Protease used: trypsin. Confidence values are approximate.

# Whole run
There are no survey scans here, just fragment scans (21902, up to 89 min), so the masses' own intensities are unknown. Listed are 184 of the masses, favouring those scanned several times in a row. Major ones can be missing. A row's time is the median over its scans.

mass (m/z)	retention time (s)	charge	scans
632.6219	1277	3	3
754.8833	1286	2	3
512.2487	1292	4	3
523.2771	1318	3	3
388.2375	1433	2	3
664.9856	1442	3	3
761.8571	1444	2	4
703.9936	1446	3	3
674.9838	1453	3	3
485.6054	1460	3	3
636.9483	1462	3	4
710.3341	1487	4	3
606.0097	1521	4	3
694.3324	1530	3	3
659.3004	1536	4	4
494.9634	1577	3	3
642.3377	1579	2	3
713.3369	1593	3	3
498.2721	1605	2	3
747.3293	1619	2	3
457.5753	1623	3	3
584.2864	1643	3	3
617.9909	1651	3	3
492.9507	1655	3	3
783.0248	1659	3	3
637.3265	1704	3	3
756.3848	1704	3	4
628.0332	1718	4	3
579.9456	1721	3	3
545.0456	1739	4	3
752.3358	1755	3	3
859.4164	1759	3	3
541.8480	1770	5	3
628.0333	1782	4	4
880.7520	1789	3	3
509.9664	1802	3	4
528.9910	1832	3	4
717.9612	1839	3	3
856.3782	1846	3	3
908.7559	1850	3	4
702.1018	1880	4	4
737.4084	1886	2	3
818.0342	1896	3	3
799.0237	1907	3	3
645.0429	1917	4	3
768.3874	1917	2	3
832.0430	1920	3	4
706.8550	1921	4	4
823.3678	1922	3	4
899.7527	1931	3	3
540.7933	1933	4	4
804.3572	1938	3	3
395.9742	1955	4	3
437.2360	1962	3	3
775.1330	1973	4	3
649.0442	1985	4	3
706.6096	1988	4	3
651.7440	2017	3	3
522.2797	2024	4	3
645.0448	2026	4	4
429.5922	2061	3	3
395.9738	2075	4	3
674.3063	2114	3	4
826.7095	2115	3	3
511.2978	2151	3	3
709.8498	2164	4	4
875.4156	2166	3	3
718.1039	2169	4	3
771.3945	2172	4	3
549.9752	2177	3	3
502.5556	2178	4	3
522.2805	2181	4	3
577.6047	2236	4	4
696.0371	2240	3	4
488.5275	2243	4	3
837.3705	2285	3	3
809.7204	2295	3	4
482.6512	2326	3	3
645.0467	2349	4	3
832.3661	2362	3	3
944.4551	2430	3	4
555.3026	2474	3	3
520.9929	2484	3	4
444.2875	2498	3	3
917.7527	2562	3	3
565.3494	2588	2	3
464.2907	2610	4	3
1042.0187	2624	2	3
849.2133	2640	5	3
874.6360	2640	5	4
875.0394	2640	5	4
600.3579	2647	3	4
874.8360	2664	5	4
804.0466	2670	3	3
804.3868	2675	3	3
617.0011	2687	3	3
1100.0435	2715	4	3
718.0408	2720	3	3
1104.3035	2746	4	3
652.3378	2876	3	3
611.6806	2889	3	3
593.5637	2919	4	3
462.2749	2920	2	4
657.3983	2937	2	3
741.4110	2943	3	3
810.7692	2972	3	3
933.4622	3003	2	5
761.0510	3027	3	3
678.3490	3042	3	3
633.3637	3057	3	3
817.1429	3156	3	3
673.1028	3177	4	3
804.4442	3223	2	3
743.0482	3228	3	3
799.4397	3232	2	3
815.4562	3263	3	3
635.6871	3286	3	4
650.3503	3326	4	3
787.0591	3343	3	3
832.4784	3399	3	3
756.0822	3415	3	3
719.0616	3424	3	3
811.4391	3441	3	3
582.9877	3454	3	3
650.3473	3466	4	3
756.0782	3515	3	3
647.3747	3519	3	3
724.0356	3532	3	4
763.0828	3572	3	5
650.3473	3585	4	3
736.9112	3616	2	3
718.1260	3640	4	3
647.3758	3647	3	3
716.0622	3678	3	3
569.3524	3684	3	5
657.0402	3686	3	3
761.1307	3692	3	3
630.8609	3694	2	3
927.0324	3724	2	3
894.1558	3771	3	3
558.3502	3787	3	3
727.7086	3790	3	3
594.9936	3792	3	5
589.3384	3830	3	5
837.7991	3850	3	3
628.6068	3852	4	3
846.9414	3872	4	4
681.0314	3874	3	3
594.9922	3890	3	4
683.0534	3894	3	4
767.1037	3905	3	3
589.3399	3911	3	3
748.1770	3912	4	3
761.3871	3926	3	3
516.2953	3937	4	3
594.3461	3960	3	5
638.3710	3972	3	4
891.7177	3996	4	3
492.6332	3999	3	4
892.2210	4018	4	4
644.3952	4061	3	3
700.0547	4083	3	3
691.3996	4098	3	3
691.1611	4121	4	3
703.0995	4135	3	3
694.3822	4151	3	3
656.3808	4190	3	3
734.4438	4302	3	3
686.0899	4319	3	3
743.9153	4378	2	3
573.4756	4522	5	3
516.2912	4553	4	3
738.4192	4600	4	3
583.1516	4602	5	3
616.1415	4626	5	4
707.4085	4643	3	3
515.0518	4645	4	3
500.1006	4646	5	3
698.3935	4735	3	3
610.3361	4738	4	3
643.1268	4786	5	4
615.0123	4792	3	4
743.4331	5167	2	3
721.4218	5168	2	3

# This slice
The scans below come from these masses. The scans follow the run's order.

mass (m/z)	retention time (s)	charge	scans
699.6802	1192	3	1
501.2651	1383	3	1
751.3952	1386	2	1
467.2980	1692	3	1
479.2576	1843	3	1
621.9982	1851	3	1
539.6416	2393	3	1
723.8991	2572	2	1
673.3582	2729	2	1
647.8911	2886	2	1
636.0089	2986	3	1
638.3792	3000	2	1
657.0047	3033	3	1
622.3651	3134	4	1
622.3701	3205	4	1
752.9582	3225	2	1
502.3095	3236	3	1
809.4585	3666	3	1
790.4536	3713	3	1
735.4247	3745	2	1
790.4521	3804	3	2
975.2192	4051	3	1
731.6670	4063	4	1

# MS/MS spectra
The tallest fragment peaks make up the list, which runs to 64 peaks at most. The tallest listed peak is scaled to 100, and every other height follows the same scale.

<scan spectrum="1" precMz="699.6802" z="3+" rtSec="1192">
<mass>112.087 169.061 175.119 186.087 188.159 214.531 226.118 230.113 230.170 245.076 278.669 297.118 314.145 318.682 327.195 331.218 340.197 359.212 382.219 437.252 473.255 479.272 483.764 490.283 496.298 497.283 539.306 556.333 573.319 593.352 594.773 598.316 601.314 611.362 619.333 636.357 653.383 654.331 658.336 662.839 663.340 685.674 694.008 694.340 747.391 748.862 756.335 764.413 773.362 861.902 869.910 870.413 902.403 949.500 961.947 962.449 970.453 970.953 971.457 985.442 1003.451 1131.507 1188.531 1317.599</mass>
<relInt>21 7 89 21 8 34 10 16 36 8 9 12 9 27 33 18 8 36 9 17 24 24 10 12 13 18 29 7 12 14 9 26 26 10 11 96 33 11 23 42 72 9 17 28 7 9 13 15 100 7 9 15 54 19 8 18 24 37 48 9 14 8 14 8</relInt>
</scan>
Ions assigned: Imm-R-NH3 at 112.087; y1 at 175.119; internal-QG at 186.087; internal-QP at 226.118; internal-TQ at 230.113; cleaved tag at 230.170; internal-DE at 245.076; y4 2+ at 278.669; internal-QGQ at 314.145; y5-NH3 2+ at 318.682; y5 2+ at 327.195; y2 at 331.218; b1 at 359.212; internal-PQR at 382.219; b2 at 473.255; internal-PPQR at 479.272; y8 2+ at 483.764; y4-NH3 at 539.306; y4 at 556.333; a3 at 573.319; y10 2+ at 598.316; b3 at 601.314; y5-NH3 at 636.357; y5 at 653.383; y11-NH3 2+ at 654.331; b4 at 658.336; y11 2+ at 662.839; precursor-NH3 3+ at 694.008; precursor-NH3 3+ M+1 at 694.340; y13 2+ at 748.862; b5-NH3 at 756.335; y6-NH3 at 764.413; b5 at 773.362; y15 2+ at 869.910; y15 2+ M+1 at 870.413; b6 at 902.403; y8-NH3 at 949.500; b7-H2O at 985.442; b7 at 1003.451; b8 at 1131.507; b9 at 1188.531
Putative peptide: (tmt)-ENQGDETQGQQPPQRR (near certain)

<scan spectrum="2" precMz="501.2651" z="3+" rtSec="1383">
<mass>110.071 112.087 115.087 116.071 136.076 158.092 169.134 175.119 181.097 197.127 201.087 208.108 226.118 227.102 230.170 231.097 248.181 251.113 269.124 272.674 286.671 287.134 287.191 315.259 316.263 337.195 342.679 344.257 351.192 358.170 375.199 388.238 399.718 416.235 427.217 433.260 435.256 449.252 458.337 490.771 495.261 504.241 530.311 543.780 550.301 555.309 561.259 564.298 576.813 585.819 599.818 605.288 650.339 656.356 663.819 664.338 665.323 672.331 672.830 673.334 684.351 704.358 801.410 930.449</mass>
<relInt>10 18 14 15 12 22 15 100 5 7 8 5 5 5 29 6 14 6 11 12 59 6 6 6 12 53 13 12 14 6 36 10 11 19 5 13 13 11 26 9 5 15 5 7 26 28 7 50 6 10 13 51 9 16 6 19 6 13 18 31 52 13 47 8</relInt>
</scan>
Ions assigned: Imm-R-NH3 at 112.087; y1-NH3 at 158.092; internal-PV-CO at 169.134; y1 at 175.119; internal-PV at 197.127; internal-EA at 201.087; internal-EP at 227.102; cleaved tag at 230.170; internal-TE at 231.097; b3 2+ at 286.671; y2-NH3 at 287.134; b1 at 287.191; b4-NH3 2+ at 342.679; b4 2+ at 351.192; y3-NH3 at 358.170; y3 at 375.199; a2 at 388.238; b5 2+ at 399.718; b2 at 416.235; internal-EPVT at 427.217; b6 2+ at 449.252; b7-H2O 2+ at 490.771; precursor-H2O 3+ at 495.261; y4 at 504.241; y9 2+ at 543.780; b3-NH3 at 555.309; b8 2+ at 564.298; b9 2+ at 599.818; y5 at 605.288; b10 2+ at 664.338; b4-NH3 at 684.351; y6 at 704.358; y7 at 801.410; y8 at 930.449
Putative peptide: (tmt)-GEREPVTEAER (near certain)

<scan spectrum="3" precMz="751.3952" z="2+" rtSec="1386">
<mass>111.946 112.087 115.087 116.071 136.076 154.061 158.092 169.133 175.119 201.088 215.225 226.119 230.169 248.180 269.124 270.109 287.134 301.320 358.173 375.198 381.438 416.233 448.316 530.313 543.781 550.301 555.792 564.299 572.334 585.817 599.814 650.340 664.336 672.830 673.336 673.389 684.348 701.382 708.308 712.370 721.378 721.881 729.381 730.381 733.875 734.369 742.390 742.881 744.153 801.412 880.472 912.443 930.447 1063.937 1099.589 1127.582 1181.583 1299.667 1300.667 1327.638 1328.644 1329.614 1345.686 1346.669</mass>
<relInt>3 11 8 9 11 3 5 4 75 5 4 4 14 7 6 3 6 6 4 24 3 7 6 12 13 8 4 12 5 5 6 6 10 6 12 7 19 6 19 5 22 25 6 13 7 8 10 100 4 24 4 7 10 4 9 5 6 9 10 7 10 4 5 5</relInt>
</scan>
The same neutral mass as scan 2, in a different charge state and at about the same time. Recurring here: that scan's b8 2+, b9 2+, b10 2+, y1, y3, y7, y8 and y9 2+.
Ions assigned: Imm-R-NH3 at 112.087; y1-NH3 at 158.092; y1 at 175.119; internal-EA at 201.088; cleaved tag at 230.169; y2-NH3 at 287.134; y3-NH3 at 358.173; y3 at 375.198; b2 at 416.233; y9 2+ at 543.781; b8-NH3 2+ at 555.792; b8 2+ at 564.299; b3 at 572.334; b9 2+ at 599.814; b10 2+ at 664.336; b4-NH3 at 684.348; b4 at 701.382; precursor-H2O 2+ at 742.390; precursor-NH3 2+ at 742.881; y7 at 801.412; b6-NH3 at 880.472; y8-H2O at 912.443; y8 at 930.447; a8 at 1099.589; b8 at 1127.582; b9-NH3 at 1181.583
Putative peptide: (tmt)-GEREPVTEAER (near certain)

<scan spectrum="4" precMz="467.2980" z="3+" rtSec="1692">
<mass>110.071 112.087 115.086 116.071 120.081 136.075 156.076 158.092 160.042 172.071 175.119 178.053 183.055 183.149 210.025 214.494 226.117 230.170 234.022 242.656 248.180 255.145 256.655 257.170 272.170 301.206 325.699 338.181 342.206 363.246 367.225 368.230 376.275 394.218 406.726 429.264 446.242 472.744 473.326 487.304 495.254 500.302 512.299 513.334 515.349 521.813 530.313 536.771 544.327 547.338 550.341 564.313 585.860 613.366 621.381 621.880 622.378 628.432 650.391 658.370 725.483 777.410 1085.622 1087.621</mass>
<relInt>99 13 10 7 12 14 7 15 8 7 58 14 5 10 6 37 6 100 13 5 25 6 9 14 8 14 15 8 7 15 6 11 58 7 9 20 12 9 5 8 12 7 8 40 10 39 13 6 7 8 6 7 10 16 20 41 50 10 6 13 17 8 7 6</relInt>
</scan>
Ions assigned: Imm-R-NH3 at 112.087; cleaved tag at 230.170; b1 at 301.206; y4-NH3 2+ at 363.246; y1 at 376.275; b2 at 429.264; b3-H2O at 512.299; y2-NH3 at 515.349; b3 at 530.313; y7 2+ at 550.341; y3-NH3 at 628.432; b4 at 658.370; y4-NH3 at 725.483
Putative peptide: (tmt)-AQTQPLRK(tmt) (near certain)

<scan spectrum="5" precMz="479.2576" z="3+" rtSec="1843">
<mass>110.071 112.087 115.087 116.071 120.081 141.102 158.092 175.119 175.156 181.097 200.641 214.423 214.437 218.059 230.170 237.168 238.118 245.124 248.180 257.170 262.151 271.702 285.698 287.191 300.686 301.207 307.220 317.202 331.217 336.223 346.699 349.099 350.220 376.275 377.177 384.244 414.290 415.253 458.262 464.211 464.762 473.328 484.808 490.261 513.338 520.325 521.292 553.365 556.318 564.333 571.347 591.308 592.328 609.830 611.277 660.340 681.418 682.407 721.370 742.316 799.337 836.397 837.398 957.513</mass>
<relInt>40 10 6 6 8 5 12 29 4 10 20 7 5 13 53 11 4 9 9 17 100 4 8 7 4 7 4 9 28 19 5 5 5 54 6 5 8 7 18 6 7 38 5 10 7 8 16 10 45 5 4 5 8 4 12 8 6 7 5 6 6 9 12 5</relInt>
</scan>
Ions assigned: Imm-H at 110.071; Imm-F at 120.081; cleaved tag at 230.170; y2 2+ at 257.170; y3 2+ at 300.686; b1 at 317.202; y1 at 376.275; y2 at 513.338; b3 at 521.292; a4 at 564.333; b4 at 592.328; b5 at 721.370; b6 at 836.397
Putative peptide: (tmt)-SFGAEDSHK(tmt) (near certain)

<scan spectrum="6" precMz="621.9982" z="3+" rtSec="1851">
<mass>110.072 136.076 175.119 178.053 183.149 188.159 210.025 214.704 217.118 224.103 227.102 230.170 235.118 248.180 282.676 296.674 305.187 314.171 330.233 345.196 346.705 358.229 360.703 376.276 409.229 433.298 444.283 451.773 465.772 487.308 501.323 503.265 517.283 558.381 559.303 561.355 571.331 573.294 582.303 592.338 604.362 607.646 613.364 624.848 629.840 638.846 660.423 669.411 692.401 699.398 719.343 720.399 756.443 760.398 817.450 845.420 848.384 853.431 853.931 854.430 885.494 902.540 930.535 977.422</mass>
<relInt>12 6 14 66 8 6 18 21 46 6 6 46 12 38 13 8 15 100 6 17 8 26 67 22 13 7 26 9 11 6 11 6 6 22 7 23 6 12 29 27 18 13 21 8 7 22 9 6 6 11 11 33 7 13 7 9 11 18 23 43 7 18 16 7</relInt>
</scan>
Ions assigned: cleaved tag at 230.170; b1 at 345.196; y1 at 376.276; y2 at 433.298; y7 2+ at 444.283; y3-NH3 at 487.308; b3 at 503.265; y4 at 561.355; y5 at 660.423; b5 at 719.343; y13 2+ at 760.398; b6 at 848.384; b7 at 977.422
Putative peptide: (tmt)-DSASEEEARVGAGK(tmt) (very likely)

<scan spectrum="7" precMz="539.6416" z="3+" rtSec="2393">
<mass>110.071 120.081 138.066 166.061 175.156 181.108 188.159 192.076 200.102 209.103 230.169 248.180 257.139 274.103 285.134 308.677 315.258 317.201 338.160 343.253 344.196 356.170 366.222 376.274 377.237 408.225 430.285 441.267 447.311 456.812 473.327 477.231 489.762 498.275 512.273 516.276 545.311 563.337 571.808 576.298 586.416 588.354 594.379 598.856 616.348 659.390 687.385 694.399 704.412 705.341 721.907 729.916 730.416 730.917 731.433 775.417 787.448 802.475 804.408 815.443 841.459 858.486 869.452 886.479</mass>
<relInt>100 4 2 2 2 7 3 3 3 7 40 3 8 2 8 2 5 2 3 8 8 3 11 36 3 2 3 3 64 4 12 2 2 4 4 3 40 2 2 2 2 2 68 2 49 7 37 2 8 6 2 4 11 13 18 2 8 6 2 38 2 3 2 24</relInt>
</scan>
Ions assigned: Imm-H at 110.071; Imm-F at 120.081; internal-AH-CO at 181.108; internal-AQ at 200.102; internal-AH at 209.103; cleaved tag at 230.169; internal-HF-CO at 257.139; internal-SDA at 274.103; internal-HF at 285.134; a1 at 315.258; b1 at 343.253; internal-AHF at 356.170; y4 2+ at 366.222; y1 at 376.274; b2 at 430.285; y2 at 447.311; b8 2+ at 512.273; b3 at 545.311; a4 at 588.354; y3 at 594.379; b4 at 616.348; a5 at 659.390; b5 at 687.385; y4 at 731.433; a6 at 787.448; y5 at 802.475; b6 at 815.443; a7 at 858.486; b7-NH3 at 869.452; b7 at 886.479
Putative peptide: (tmt)-ISDAAQAHFAK(tmt) (near certain)

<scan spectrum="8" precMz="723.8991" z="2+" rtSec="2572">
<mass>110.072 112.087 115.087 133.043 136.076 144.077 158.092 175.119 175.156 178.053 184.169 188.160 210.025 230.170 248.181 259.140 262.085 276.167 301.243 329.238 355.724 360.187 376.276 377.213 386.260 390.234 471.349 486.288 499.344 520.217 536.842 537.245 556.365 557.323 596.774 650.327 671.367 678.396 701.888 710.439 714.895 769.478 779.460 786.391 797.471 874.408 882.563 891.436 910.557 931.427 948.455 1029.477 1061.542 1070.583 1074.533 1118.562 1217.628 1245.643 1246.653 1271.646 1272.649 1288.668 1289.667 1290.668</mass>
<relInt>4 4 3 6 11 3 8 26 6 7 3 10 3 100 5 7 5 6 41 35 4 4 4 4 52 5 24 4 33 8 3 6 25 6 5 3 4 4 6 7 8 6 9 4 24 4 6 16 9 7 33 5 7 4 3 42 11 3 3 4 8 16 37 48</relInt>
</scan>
Ions assigned: Imm-R-NH3 at 112.087; Imm-C(cam) at 133.043; y1-NH3 at 158.092; y1 at 175.119; cleaved tag at 230.170; y2-NH3 at 259.140; internal-C(cam)T at 262.085; y2 at 276.167; a1 at 301.243; b1 at 329.238; y3-NH3 at 360.187; y3 at 377.213; b2 at 386.260; a3 at 471.349; b3 at 499.344; y4-NH3 at 520.217; y4 at 537.245; b4 at 556.365; y5 at 650.327; b6 at 710.439; precursor-H2O 2+ at 714.895; a7 at 769.478; b7-H2O at 779.460; b7 at 797.471; y8-NH3 at 874.408; a8 at 882.563; y8 at 891.436; b8 at 910.557; y9-NH3 at 931.427; y9 at 948.455; y10 at 1061.542; b9 at 1070.583; y11 at 1118.562
Putative peptide: (tmt)-VGIGPGSIC(cam)TTR (near certain)

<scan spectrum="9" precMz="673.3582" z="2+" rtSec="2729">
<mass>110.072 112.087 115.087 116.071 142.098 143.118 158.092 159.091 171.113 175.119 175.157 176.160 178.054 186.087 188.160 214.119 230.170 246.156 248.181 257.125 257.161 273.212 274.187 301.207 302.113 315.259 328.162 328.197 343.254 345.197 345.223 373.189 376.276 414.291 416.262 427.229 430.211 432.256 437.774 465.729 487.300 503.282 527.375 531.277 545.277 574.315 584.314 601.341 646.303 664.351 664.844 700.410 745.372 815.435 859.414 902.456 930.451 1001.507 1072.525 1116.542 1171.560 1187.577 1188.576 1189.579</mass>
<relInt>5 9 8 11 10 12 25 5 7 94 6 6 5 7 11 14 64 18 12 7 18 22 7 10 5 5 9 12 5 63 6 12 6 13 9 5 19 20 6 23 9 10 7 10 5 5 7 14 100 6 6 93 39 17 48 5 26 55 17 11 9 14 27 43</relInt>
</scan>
Ions assigned: Imm-R-NH3 at 112.087; internal-AV-CO at 143.118; y1-NH3 at 158.092; Imm-W at 159.091; internal-AV at 171.113; y1 at 175.119; internal-NA at 186.087; internal-VN at 214.119; cleaved tag at 230.170; internal-NAA at 257.125; y2-NH3 at 257.161; y2 at 274.187; internal-WD at 302.113; internal-NAAA at 328.162; y3-NH3 at 328.197; b1 at 345.197; y3 at 345.223; y4 at 416.262; y5 at 487.300; a2 at 503.282; b2 at 531.277; y6-NH3 at 584.314; y6 at 601.341; b3 at 646.303; precursor-H2O 2+ at 664.351; precursor-NH3 2+ at 664.844; y7 at 700.410; b4 at 745.372; y8 at 815.435; b5 at 859.414; a6 at 902.456; b6 at 930.451; b8 at 1072.525
Putative peptide: (tmt)-DWDVNAAAVR (near certain)

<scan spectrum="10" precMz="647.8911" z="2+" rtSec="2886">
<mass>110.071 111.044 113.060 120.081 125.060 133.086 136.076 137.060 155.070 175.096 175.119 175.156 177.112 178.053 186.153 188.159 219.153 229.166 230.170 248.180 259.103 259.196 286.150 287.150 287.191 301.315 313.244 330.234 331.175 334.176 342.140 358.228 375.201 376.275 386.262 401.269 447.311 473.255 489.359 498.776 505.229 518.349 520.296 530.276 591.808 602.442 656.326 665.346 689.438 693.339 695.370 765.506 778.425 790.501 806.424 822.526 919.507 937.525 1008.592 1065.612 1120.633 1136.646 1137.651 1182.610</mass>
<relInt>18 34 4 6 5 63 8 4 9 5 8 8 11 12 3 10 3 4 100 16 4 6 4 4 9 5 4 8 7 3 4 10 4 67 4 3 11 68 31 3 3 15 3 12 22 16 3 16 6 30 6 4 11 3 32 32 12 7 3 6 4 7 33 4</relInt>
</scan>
Ions assigned: Imm-Y at 136.076; cleaved tag at 230.170; a1 at 259.196; b1 at 287.191; a2 at 330.234; internal-GYL at 334.176; b2 at 358.228; y1 at 376.275; b3 at 473.255; y2 at 489.359; b4 at 530.276; y3 at 602.442; a5 at 665.346; b5 at 693.339; y4 at 765.506; a6 at 778.425; b6 at 806.424; y5 at 822.526; b7 at 919.507; y7 at 1008.592
Putative peptide: (tmt)-GADGYLLK(tmt) (near certain)

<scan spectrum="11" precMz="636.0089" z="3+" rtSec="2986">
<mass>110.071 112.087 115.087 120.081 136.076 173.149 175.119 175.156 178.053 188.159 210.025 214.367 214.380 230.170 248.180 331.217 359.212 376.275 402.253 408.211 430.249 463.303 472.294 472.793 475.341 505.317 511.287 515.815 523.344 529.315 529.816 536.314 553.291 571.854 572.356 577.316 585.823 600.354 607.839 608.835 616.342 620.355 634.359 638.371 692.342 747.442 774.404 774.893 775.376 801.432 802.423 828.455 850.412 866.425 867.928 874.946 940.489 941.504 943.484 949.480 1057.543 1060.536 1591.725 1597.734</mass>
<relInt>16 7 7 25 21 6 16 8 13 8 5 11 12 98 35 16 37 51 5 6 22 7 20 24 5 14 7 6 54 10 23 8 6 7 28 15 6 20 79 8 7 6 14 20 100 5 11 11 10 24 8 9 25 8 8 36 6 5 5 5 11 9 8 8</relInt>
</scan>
Ions assigned: Imm-R-NH3 at 112.087; Imm-F at 120.081; Imm-Y at 136.076; cleaved tag at 230.170; a1 at 331.217; b1 at 359.212; y1 at 376.275; a2 at 402.253; b2 at 430.249; y2 at 523.344; b8 2+ at 553.291; b3 at 577.316; y8 2+ at 607.839; y3-H2O at 620.355; y3 at 638.371; b4 at 692.342; y11 2+ at 774.404; b5-H2O at 775.376; y4 at 801.432; b6 at 850.412; b7 at 949.480
Putative peptide: (tmt)-EAFDTGVRYDFK(tmt) (near certain)

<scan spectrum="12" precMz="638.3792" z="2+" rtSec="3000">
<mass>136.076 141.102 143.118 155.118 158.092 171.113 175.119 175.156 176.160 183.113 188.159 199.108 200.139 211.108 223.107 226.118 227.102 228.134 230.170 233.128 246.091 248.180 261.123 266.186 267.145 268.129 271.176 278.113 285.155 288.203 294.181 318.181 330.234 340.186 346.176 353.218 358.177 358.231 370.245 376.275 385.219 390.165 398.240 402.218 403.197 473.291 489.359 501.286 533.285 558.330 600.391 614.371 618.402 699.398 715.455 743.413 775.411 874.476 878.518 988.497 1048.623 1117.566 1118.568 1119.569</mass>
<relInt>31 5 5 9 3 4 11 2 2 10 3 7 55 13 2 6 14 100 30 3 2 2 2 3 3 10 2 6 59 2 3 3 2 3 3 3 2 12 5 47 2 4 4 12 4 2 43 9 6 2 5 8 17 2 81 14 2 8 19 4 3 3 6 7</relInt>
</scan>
Ions assigned: Imm-Y at 136.076; internal-IG-CO at 143.118; internal-IG at 171.113; internal-PE-CO at 199.108; a2 at 200.139; b2-NH3 at 211.108; internal-PE at 227.102; b2 at 228.134; cleaved tag at 230.170; internal-YP-CO at 233.128; internal-YP at 261.123; b3-H2O at 267.145; b3-NH3 at 268.129; b3 at 285.155; internal-PEI at 340.186; y4 2+ at 358.231; a4 at 370.245; y1 at 376.275; internal-YPE at 390.165; b4 at 398.240; y2 at 489.359; y3-H2O at 600.391; y3 at 618.402; y4 at 715.455; y5 at 878.518; y7 at 1048.623
Putative peptide: NIGIYPEIK(tmt) (near certain)

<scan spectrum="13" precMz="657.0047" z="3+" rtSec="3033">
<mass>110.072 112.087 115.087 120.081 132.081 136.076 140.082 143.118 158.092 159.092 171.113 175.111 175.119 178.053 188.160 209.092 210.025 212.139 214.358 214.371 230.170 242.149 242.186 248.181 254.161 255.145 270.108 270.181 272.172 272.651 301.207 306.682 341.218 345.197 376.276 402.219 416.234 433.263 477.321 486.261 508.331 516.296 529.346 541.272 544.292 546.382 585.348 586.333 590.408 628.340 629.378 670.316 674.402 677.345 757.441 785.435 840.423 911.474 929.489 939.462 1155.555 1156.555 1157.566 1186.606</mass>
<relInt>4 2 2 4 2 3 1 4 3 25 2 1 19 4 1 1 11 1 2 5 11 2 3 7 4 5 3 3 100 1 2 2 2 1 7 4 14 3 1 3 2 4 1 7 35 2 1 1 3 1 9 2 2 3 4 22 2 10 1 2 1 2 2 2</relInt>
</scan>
Ions assigned: Imm-R-NH3 at 112.087; internal-GI-CO at 143.118; y1-NH3 at 158.092; Imm-W at 159.092; internal-GI at 171.113; y1 at 175.119; cleaved tag at 230.170; internal-QI at 242.149; y2-H2O at 254.161; y2-NH3 at 255.145; internal-PGD at 270.108; y2 at 272.172; b1 at 301.207; b2 at 416.234; a3 at 516.296; y5 at 541.272; b3 at 544.292; y6 at 670.316; a5 at 757.441; b5 at 785.435; y8 at 840.423; b9 at 1186.606
Putative peptide: (tmt)-ADQIQWSAGIEPGDPR (near certain)

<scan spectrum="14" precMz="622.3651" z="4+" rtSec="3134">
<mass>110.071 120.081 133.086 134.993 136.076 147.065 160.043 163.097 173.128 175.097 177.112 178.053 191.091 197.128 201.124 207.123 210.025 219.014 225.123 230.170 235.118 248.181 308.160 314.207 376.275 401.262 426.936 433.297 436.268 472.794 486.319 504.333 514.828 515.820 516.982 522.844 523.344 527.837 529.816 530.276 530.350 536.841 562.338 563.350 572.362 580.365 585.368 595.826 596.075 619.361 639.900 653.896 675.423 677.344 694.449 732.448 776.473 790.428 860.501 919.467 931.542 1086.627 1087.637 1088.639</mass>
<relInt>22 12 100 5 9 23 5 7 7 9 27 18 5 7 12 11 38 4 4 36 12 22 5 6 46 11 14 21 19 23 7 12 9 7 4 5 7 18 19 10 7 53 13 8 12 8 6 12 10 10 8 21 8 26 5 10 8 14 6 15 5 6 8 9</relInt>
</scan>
Ions assigned: Imm-H at 110.071; Imm-Y at 136.076; cleaved tag at 230.170; y1 at 376.275; b3 2+ at 401.262; y2 at 433.297; b8 3+ at 436.268; b5 2+ at 486.319; b6-H2O 2+ at 527.837; b6 2+ at 536.841; y3 at 562.338; b7 2+ at 585.368; b8 2+ at 653.896; y4 at 675.423; y5 at 776.473
Putative peptide: (tmt)-K(tmt)VDIGTPHIAGYTLEGK(tmt) (very likely)

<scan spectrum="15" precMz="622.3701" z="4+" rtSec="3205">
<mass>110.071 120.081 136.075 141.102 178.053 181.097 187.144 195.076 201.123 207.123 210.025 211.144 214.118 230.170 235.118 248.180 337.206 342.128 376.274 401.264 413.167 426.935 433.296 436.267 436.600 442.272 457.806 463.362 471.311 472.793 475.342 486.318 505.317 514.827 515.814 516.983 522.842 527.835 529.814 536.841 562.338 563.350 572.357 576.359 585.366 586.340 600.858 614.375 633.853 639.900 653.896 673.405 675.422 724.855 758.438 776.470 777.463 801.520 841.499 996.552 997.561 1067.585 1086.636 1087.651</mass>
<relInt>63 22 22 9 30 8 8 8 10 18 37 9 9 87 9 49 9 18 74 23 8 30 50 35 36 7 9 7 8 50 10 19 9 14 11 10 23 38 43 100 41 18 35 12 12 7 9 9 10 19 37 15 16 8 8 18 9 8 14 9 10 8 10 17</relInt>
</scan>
Same precursor as scan 14. Recurring here: scan 14's b7 2+, b8 2+, b8 3+, y1, y2, y3, y4 and y5.
Ions assigned: Imm-H at 110.071; Imm-Y at 136.075; internal-PH-CO at 207.123; cleaved tag at 230.170; internal-PH at 235.118; y1 at 376.274; b3 2+ at 401.264; y2 at 433.296; b8 3+ at 436.267; b8 3+ M+1 at 436.600; b4 2+ at 457.806; b5 2+ at 486.318; b6-H2O 2+ at 527.835; b6 2+ at 536.841; y3 at 562.338; b7-H2O 2+ at 576.359; b7 2+ at 585.366; b8 2+ at 653.896; y4 at 675.422; y5 at 776.470; b3 at 801.520; y7 at 996.552; y7 M+1 at 997.561; y8 at 1067.585
Putative peptide: (tmt)-K(tmt)VDIGTPHIAGYTLEGK(tmt) (near certain)

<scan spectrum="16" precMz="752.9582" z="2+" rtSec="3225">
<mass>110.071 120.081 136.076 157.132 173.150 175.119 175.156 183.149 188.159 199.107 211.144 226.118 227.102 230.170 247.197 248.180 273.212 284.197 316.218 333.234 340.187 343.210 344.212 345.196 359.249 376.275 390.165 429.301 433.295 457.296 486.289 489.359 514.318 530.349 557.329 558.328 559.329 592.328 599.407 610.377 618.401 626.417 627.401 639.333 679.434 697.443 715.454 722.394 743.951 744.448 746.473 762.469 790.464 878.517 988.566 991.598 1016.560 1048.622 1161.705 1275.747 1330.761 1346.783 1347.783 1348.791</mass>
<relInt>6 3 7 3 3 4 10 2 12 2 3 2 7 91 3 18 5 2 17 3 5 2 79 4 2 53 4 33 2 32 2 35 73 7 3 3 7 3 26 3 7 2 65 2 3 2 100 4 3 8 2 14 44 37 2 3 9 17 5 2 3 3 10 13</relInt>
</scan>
Against scan 12, the neutral mass is about 229.16 Da heavier. The peaks in common include that scan's y1, y2, y3, y4, y5 and y7. Moved by the same mass: scan 12's b2 to 457.296, b3 to 514.318, b4 to 627.401.
Ions assigned: Imm-Y at 136.076; internal-PE-CO at 199.107; internal-PE at 227.102; cleaved tag at 230.170; internal-IGI at 284.197; a1 at 316.218; internal-PEI at 340.187; b1 at 344.212; y1-NH3 at 359.249; y1 at 376.275; internal-YPE at 390.165; a2 at 429.301; b2 at 457.296; y2 at 489.359; b3 at 514.318; a4 at 599.407; b4-NH3 at 610.377; y3 at 618.401; b4 at 627.401; y4-H2O at 697.443; y4 at 715.454; precursor-H2O 2+ at 743.951; precursor-NH3 2+ at 744.448; a5 at 762.469; b5 at 790.464; y5 at 878.517; a7 at 988.566; y6 at 991.598; b7 at 1016.560; y7 at 1048.622; y8 at 1161.705
Putative peptide: (tmt)-NIGIYPEIK(tmt) (near certain)

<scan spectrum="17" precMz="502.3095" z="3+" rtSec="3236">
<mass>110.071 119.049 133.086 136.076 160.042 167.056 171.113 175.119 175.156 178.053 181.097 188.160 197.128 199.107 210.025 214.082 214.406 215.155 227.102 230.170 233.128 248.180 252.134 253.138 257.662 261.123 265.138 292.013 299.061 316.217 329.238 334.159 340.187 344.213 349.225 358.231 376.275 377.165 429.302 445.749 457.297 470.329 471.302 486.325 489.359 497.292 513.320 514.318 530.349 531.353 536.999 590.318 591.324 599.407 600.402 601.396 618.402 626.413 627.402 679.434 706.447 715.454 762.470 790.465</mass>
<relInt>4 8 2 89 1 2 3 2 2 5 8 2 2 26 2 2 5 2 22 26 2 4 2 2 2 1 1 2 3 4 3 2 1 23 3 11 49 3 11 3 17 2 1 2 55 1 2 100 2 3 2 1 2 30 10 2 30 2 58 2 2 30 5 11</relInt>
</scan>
The same neutral mass as scan 16, at another charge and at about the same time. Shared peaks include that scan's b2, b3, b4, b5, y1, y2, y3 and y4.
Ions assigned: Imm-Y at 136.076; internal-IG at 171.113; internal-PE-CO at 199.107; internal-PE at 227.102; cleaved tag at 230.170; internal-YP-CO at 233.128; internal-YP at 261.123; a1 at 316.217; internal-PEI at 340.187; b1 at 344.213; y4-H2O 2+ at 349.225; y4 2+ at 358.231; y1 at 376.275; a2 at 429.302; b2 at 457.297; a3 at 486.325; y2 at 489.359; b3-NH3 at 497.292; b3 at 514.318; a4 at 599.407; y3 at 618.402; b4 at 627.402; y4 at 715.454; a5 at 762.470; b5 at 790.465
Putative peptide: (tmt)-NIGIYPEIK(tmt) (near certain)

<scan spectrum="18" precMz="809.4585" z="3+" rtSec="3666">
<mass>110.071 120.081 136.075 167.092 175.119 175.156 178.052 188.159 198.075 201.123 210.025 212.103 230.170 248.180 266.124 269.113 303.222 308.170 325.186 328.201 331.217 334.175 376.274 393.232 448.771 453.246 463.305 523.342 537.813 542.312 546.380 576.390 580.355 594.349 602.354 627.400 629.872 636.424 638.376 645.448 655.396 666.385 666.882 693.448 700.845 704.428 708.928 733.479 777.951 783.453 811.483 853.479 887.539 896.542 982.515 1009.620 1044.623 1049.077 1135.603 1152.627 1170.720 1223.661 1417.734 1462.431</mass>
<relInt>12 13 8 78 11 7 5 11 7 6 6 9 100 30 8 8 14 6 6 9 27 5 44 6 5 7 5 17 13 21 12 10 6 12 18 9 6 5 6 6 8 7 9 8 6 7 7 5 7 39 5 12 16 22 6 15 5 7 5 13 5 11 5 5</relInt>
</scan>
Ions assigned: Imm-H at 110.071; Imm-F at 120.081; cleaved tag at 230.170; a1 at 303.222; internal-PNI at 325.186; b1 at 331.217; y1 at 376.274; internal-PNIQ at 453.246; y2 at 523.342; b3 at 542.312; b8 2+ at 602.354; a4 at 627.400; y3 at 636.424; b4 at 655.396; b10 2+ at 666.385; b10 2+ M+1 at 666.882; y4 at 693.448; b5 at 783.453; y5 at 853.479; b6 at 896.542; y6 at 982.515; b7 at 1009.620; y8-NH3 at 1135.603; y8 at 1152.627; y9 at 1223.661; y10 at 1417.734
Putative peptide: (tmt)-TPNIQIIH(cam)AGLEC(cam)GLFK(tmt) (very likely)

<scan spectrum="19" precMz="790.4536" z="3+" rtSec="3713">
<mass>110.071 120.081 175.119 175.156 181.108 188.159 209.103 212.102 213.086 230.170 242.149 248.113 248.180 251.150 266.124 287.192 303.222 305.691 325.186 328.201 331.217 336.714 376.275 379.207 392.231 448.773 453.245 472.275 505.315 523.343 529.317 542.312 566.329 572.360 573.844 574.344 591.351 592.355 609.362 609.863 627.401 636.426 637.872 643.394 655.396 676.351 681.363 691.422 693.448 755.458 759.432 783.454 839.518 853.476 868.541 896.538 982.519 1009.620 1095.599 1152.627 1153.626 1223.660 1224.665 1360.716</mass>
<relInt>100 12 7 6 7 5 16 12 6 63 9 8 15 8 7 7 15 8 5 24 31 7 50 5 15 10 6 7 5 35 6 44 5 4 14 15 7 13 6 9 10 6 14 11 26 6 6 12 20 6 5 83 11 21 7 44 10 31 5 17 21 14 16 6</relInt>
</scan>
Compared with scan 18, this peptide measures about 57.01 Da lighter. Shared peaks include that scan's y1, y2, y3, y4, y5, y6, y8 and y9. Shifted by that mass, divided by the ion's charge: that scan's b8 2+ to 573.844, b10 2+ to 637.872, y10 to 1360.716.
Ions assigned: Imm-H at 110.071; Imm-F at 120.081; internal-HA-CO at 181.108; internal-HA at 209.103; internal-PN at 212.102; cleaved tag at 230.170; internal-IQ at 242.149; internal-IH at 251.150; internal-HAG at 266.124; a1 at 303.222; internal-PNI at 325.186; b1 at 331.217; y1 at 376.275; internal-IHAG at 379.207; internal-PNIQ at 453.245; y2 at 523.343; b3 at 542.312; internal-PNIQI at 566.329; b8 2+ at 573.844; b8 2+ M+1 at 574.344; b9 2+ at 609.362; b9 2+ M+1 at 609.863; a4 at 627.401; y3 at 636.426; b10 2+ at 637.872; b4 at 655.396; y4 at 693.448; a5 at 755.458; b5 at 783.454; y5 at 853.476; a6 at 868.541; b6 at 896.538; y6 at 982.519; b7 at 1009.620; y7 at 1095.599; y8 at 1152.627; y8 M+1 at 1153.626; y9 at 1223.660; y9 M+1 at 1224.665; y10 at 1360.716
Putative peptide: (tmt)-TPNIQIIHAGLEC(cam)GLFK(tmt) (near certain)

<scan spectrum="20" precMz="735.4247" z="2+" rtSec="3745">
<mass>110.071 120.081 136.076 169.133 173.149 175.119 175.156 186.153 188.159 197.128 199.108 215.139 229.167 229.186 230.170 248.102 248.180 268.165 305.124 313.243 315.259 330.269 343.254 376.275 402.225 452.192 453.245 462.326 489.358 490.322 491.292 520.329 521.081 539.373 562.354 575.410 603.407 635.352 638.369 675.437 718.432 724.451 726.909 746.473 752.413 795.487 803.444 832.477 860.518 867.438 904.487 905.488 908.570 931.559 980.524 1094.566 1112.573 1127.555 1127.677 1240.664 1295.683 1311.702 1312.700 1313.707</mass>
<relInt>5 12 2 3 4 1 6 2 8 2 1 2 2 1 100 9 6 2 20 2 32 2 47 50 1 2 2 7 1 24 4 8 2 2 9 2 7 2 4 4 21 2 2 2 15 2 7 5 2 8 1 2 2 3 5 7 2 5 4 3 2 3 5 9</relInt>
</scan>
Ions assigned: Imm-F at 120.081; cleaved tag at 230.170; a1 at 315.259; b1 at 343.254; y1 at 376.275; a2 at 462.326; b2 at 490.322; a3 at 575.410; b3 at 603.407; y3 at 638.369; b4 at 718.432; precursor-NH3 2+ at 726.909; y4 at 752.413; b5 at 832.477; y5 at 867.438; y6 at 980.524; b7 at 1094.566
Putative peptide: (tmt)-LFIDNFDK(tmt) (near certain)
Probably co-isolated: (tmt)-LPVANALWK(tmt), charge 2, m/z 735.47; its peaks: b3 at 539.373; y2 at 562.354; y3 at 675.437; b5 at 724.451; y4 at 746.473; b6 at 795.487; y5 at 860.518; b7 at 908.570; y6 at 931.559; y8 at 1127.677

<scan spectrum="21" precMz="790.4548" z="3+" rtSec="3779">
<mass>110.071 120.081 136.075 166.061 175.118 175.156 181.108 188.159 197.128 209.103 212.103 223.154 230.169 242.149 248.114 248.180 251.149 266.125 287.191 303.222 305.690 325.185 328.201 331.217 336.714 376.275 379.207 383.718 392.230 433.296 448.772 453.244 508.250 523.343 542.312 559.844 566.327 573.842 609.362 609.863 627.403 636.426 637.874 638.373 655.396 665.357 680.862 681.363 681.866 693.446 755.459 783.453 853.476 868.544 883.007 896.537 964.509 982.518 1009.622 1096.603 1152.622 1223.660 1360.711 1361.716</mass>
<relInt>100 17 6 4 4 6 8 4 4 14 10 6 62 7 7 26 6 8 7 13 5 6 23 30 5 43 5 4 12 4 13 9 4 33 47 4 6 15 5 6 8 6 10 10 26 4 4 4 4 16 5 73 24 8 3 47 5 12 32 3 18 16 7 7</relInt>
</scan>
The same precursor as scan 19. The peaks in common include that scan's y2, y3, y4, y5, y6, y8, y9 and y10.
Ions assigned: Imm-H at 110.071; Imm-F at 120.081; internal-HA-CO at 181.108; internal-HA at 209.103; internal-PN at 212.103; internal-IH-CO at 223.154; cleaved tag at 230.169; internal-IQ at 242.149; internal-IH at 251.149; internal-HAG at 266.125; a1 at 303.222; internal-PNI at 325.185; b1 at 331.217; y1 at 376.275; internal-IHAG at 379.207; internal-PNIQ at 453.244; y2 at 523.343; b3 at 542.312; internal-PNIQI at 566.327; b8 2+ at 573.842; b9 2+ at 609.362; b9 2+ M+1 at 609.863; a4 at 627.403; y3 at 636.426; b10 2+ at 637.874; b4-NH3 at 638.373; b4 at 655.396; y10 2+ at 680.862; y10 2+ M+1 at 681.363; y10 2+ M+2 at 681.866; y4 at 693.446; a5 at 755.459; b5 at 783.453; y5 at 853.476; a6 at 868.544; b6 at 896.537; y6-H2O at 964.509; y6 at 982.518; b7 at 1009.622; y8 at 1152.622; y9 at 1223.660; y10 at 1360.711; y10 M+1 at 1361.716
Putative peptide: (tmt)-TPNIQIIHAGLEC(cam)GLFK(tmt) (near certain)

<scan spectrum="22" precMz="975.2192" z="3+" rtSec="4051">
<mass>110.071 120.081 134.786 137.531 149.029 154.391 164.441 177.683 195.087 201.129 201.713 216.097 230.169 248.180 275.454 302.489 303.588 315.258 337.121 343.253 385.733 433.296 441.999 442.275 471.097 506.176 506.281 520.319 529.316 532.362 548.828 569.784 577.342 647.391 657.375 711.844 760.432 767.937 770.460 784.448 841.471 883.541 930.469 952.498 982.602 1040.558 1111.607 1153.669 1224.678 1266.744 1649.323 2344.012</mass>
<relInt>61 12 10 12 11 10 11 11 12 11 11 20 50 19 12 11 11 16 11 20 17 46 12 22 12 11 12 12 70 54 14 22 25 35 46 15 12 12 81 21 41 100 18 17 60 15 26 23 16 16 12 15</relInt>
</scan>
Ions assigned: Imm-H at 110.071; Imm-F at 120.081; internal-GH at 195.087; internal-NT at 216.097; cleaved tag at 230.169; a1 at 315.258; b1 at 343.253; y2 at 433.296; b3 at 529.316; y3 at 532.362; y4 at 647.391; b4 at 657.375; b5 at 770.460; y5 at 784.448; y6 at 841.471; b6 at 883.541; y7-NH3 at 952.498; b7 at 982.602; y8 at 1040.558; y9 at 1111.607; b10 at 1153.669; y10 at 1224.678; b11 at 1266.744
Putative peptide: (tmt)-IADQLIVGGGIANTFIAAQGHDVGK(tmt) (near certain)

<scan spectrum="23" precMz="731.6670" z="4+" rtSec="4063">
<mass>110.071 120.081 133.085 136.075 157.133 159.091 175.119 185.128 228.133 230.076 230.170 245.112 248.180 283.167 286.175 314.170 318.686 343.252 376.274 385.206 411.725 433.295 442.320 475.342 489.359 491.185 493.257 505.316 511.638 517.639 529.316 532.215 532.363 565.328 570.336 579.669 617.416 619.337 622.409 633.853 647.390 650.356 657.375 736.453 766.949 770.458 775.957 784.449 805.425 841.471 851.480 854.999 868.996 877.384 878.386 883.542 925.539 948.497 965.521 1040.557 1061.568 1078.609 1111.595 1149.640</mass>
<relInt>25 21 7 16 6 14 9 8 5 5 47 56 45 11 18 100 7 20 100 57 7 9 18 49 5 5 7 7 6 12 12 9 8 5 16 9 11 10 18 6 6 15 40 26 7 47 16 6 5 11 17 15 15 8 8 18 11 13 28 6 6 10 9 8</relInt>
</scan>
The same neutral mass as scan 22, in a different charge state and at about the same time. The peaks in common include that scan's b6, y2, y3, y4, y5, y6, y8 and y9.
Ions assigned: Imm-H at 110.071; Imm-F at 120.081; internal-GGI at 228.133; cleaved tag at 230.170; b1 at 343.252; y1 at 376.274; y2 at 433.295; b3 at 529.316; y3 at 532.363; y4 at 647.390; b4 at 657.375; b5 at 770.458; y5 at 784.449; y6 at 841.471; b6 at 883.542; y8 at 1040.557; y9 at 1111.595
Putative peptide: (tmt)-IADQLIVGGGIANTFIAAQGHDVGK(tmt) (near certain)

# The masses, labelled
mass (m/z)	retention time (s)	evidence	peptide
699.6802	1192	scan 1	(tmt)-ENQGDETQGQQPPQRR
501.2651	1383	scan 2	(tmt)-GEREPVTEAER
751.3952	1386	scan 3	(tmt)-GEREPVTEAER
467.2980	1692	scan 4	(tmt)-AQTQPLRK(tmt)
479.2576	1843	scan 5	(tmt)-SFGAEDSHK(tmt)
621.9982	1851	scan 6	(tmt)-DSASEEEARVGAGK(tmt)
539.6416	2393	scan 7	(tmt)-ISDAAQAHFAK(tmt)
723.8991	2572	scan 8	(tmt)-VGIGPGSIC(cam)TTR
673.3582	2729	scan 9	(tmt)-DWDVNAAAVR
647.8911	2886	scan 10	(tmt)-GADGYLLK(tmt)
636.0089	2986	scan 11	(tmt)-EAFDTGVRYDFK(tmt)
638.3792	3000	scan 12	NIGIYPEIK(tmt)
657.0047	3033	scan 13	(tmt)-ADQIQWSAGIEPGDPR
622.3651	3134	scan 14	(tmt)-K(tmt)VDIGTPHIAGYTLEGK(tmt)
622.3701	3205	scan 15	(tmt)-K(tmt)VDIGTPHIAGYTLEGK(tmt)
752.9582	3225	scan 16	(tmt)-NIGIYPEIK(tmt)
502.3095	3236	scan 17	(tmt)-NIGIYPEIK(tmt)
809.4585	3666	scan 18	(tmt)-TPNIQIIH(cam)AGLEC(cam)GLFK(tmt)
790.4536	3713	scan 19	(tmt)-TPNIQIIHAGLEC(cam)GLFK(tmt)
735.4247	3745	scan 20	(tmt)-LFIDNFDK(tmt)
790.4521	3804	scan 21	(tmt)-TPNIQIIHAGLEC(cam)GLFK(tmt)
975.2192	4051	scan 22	(tmt)-IADQLIVGGGIANTFIAAQGHDVGK(tmt)
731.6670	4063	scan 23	(tmt)-IADQLIVGGGIANTFIAAQGHDVGK(tmt)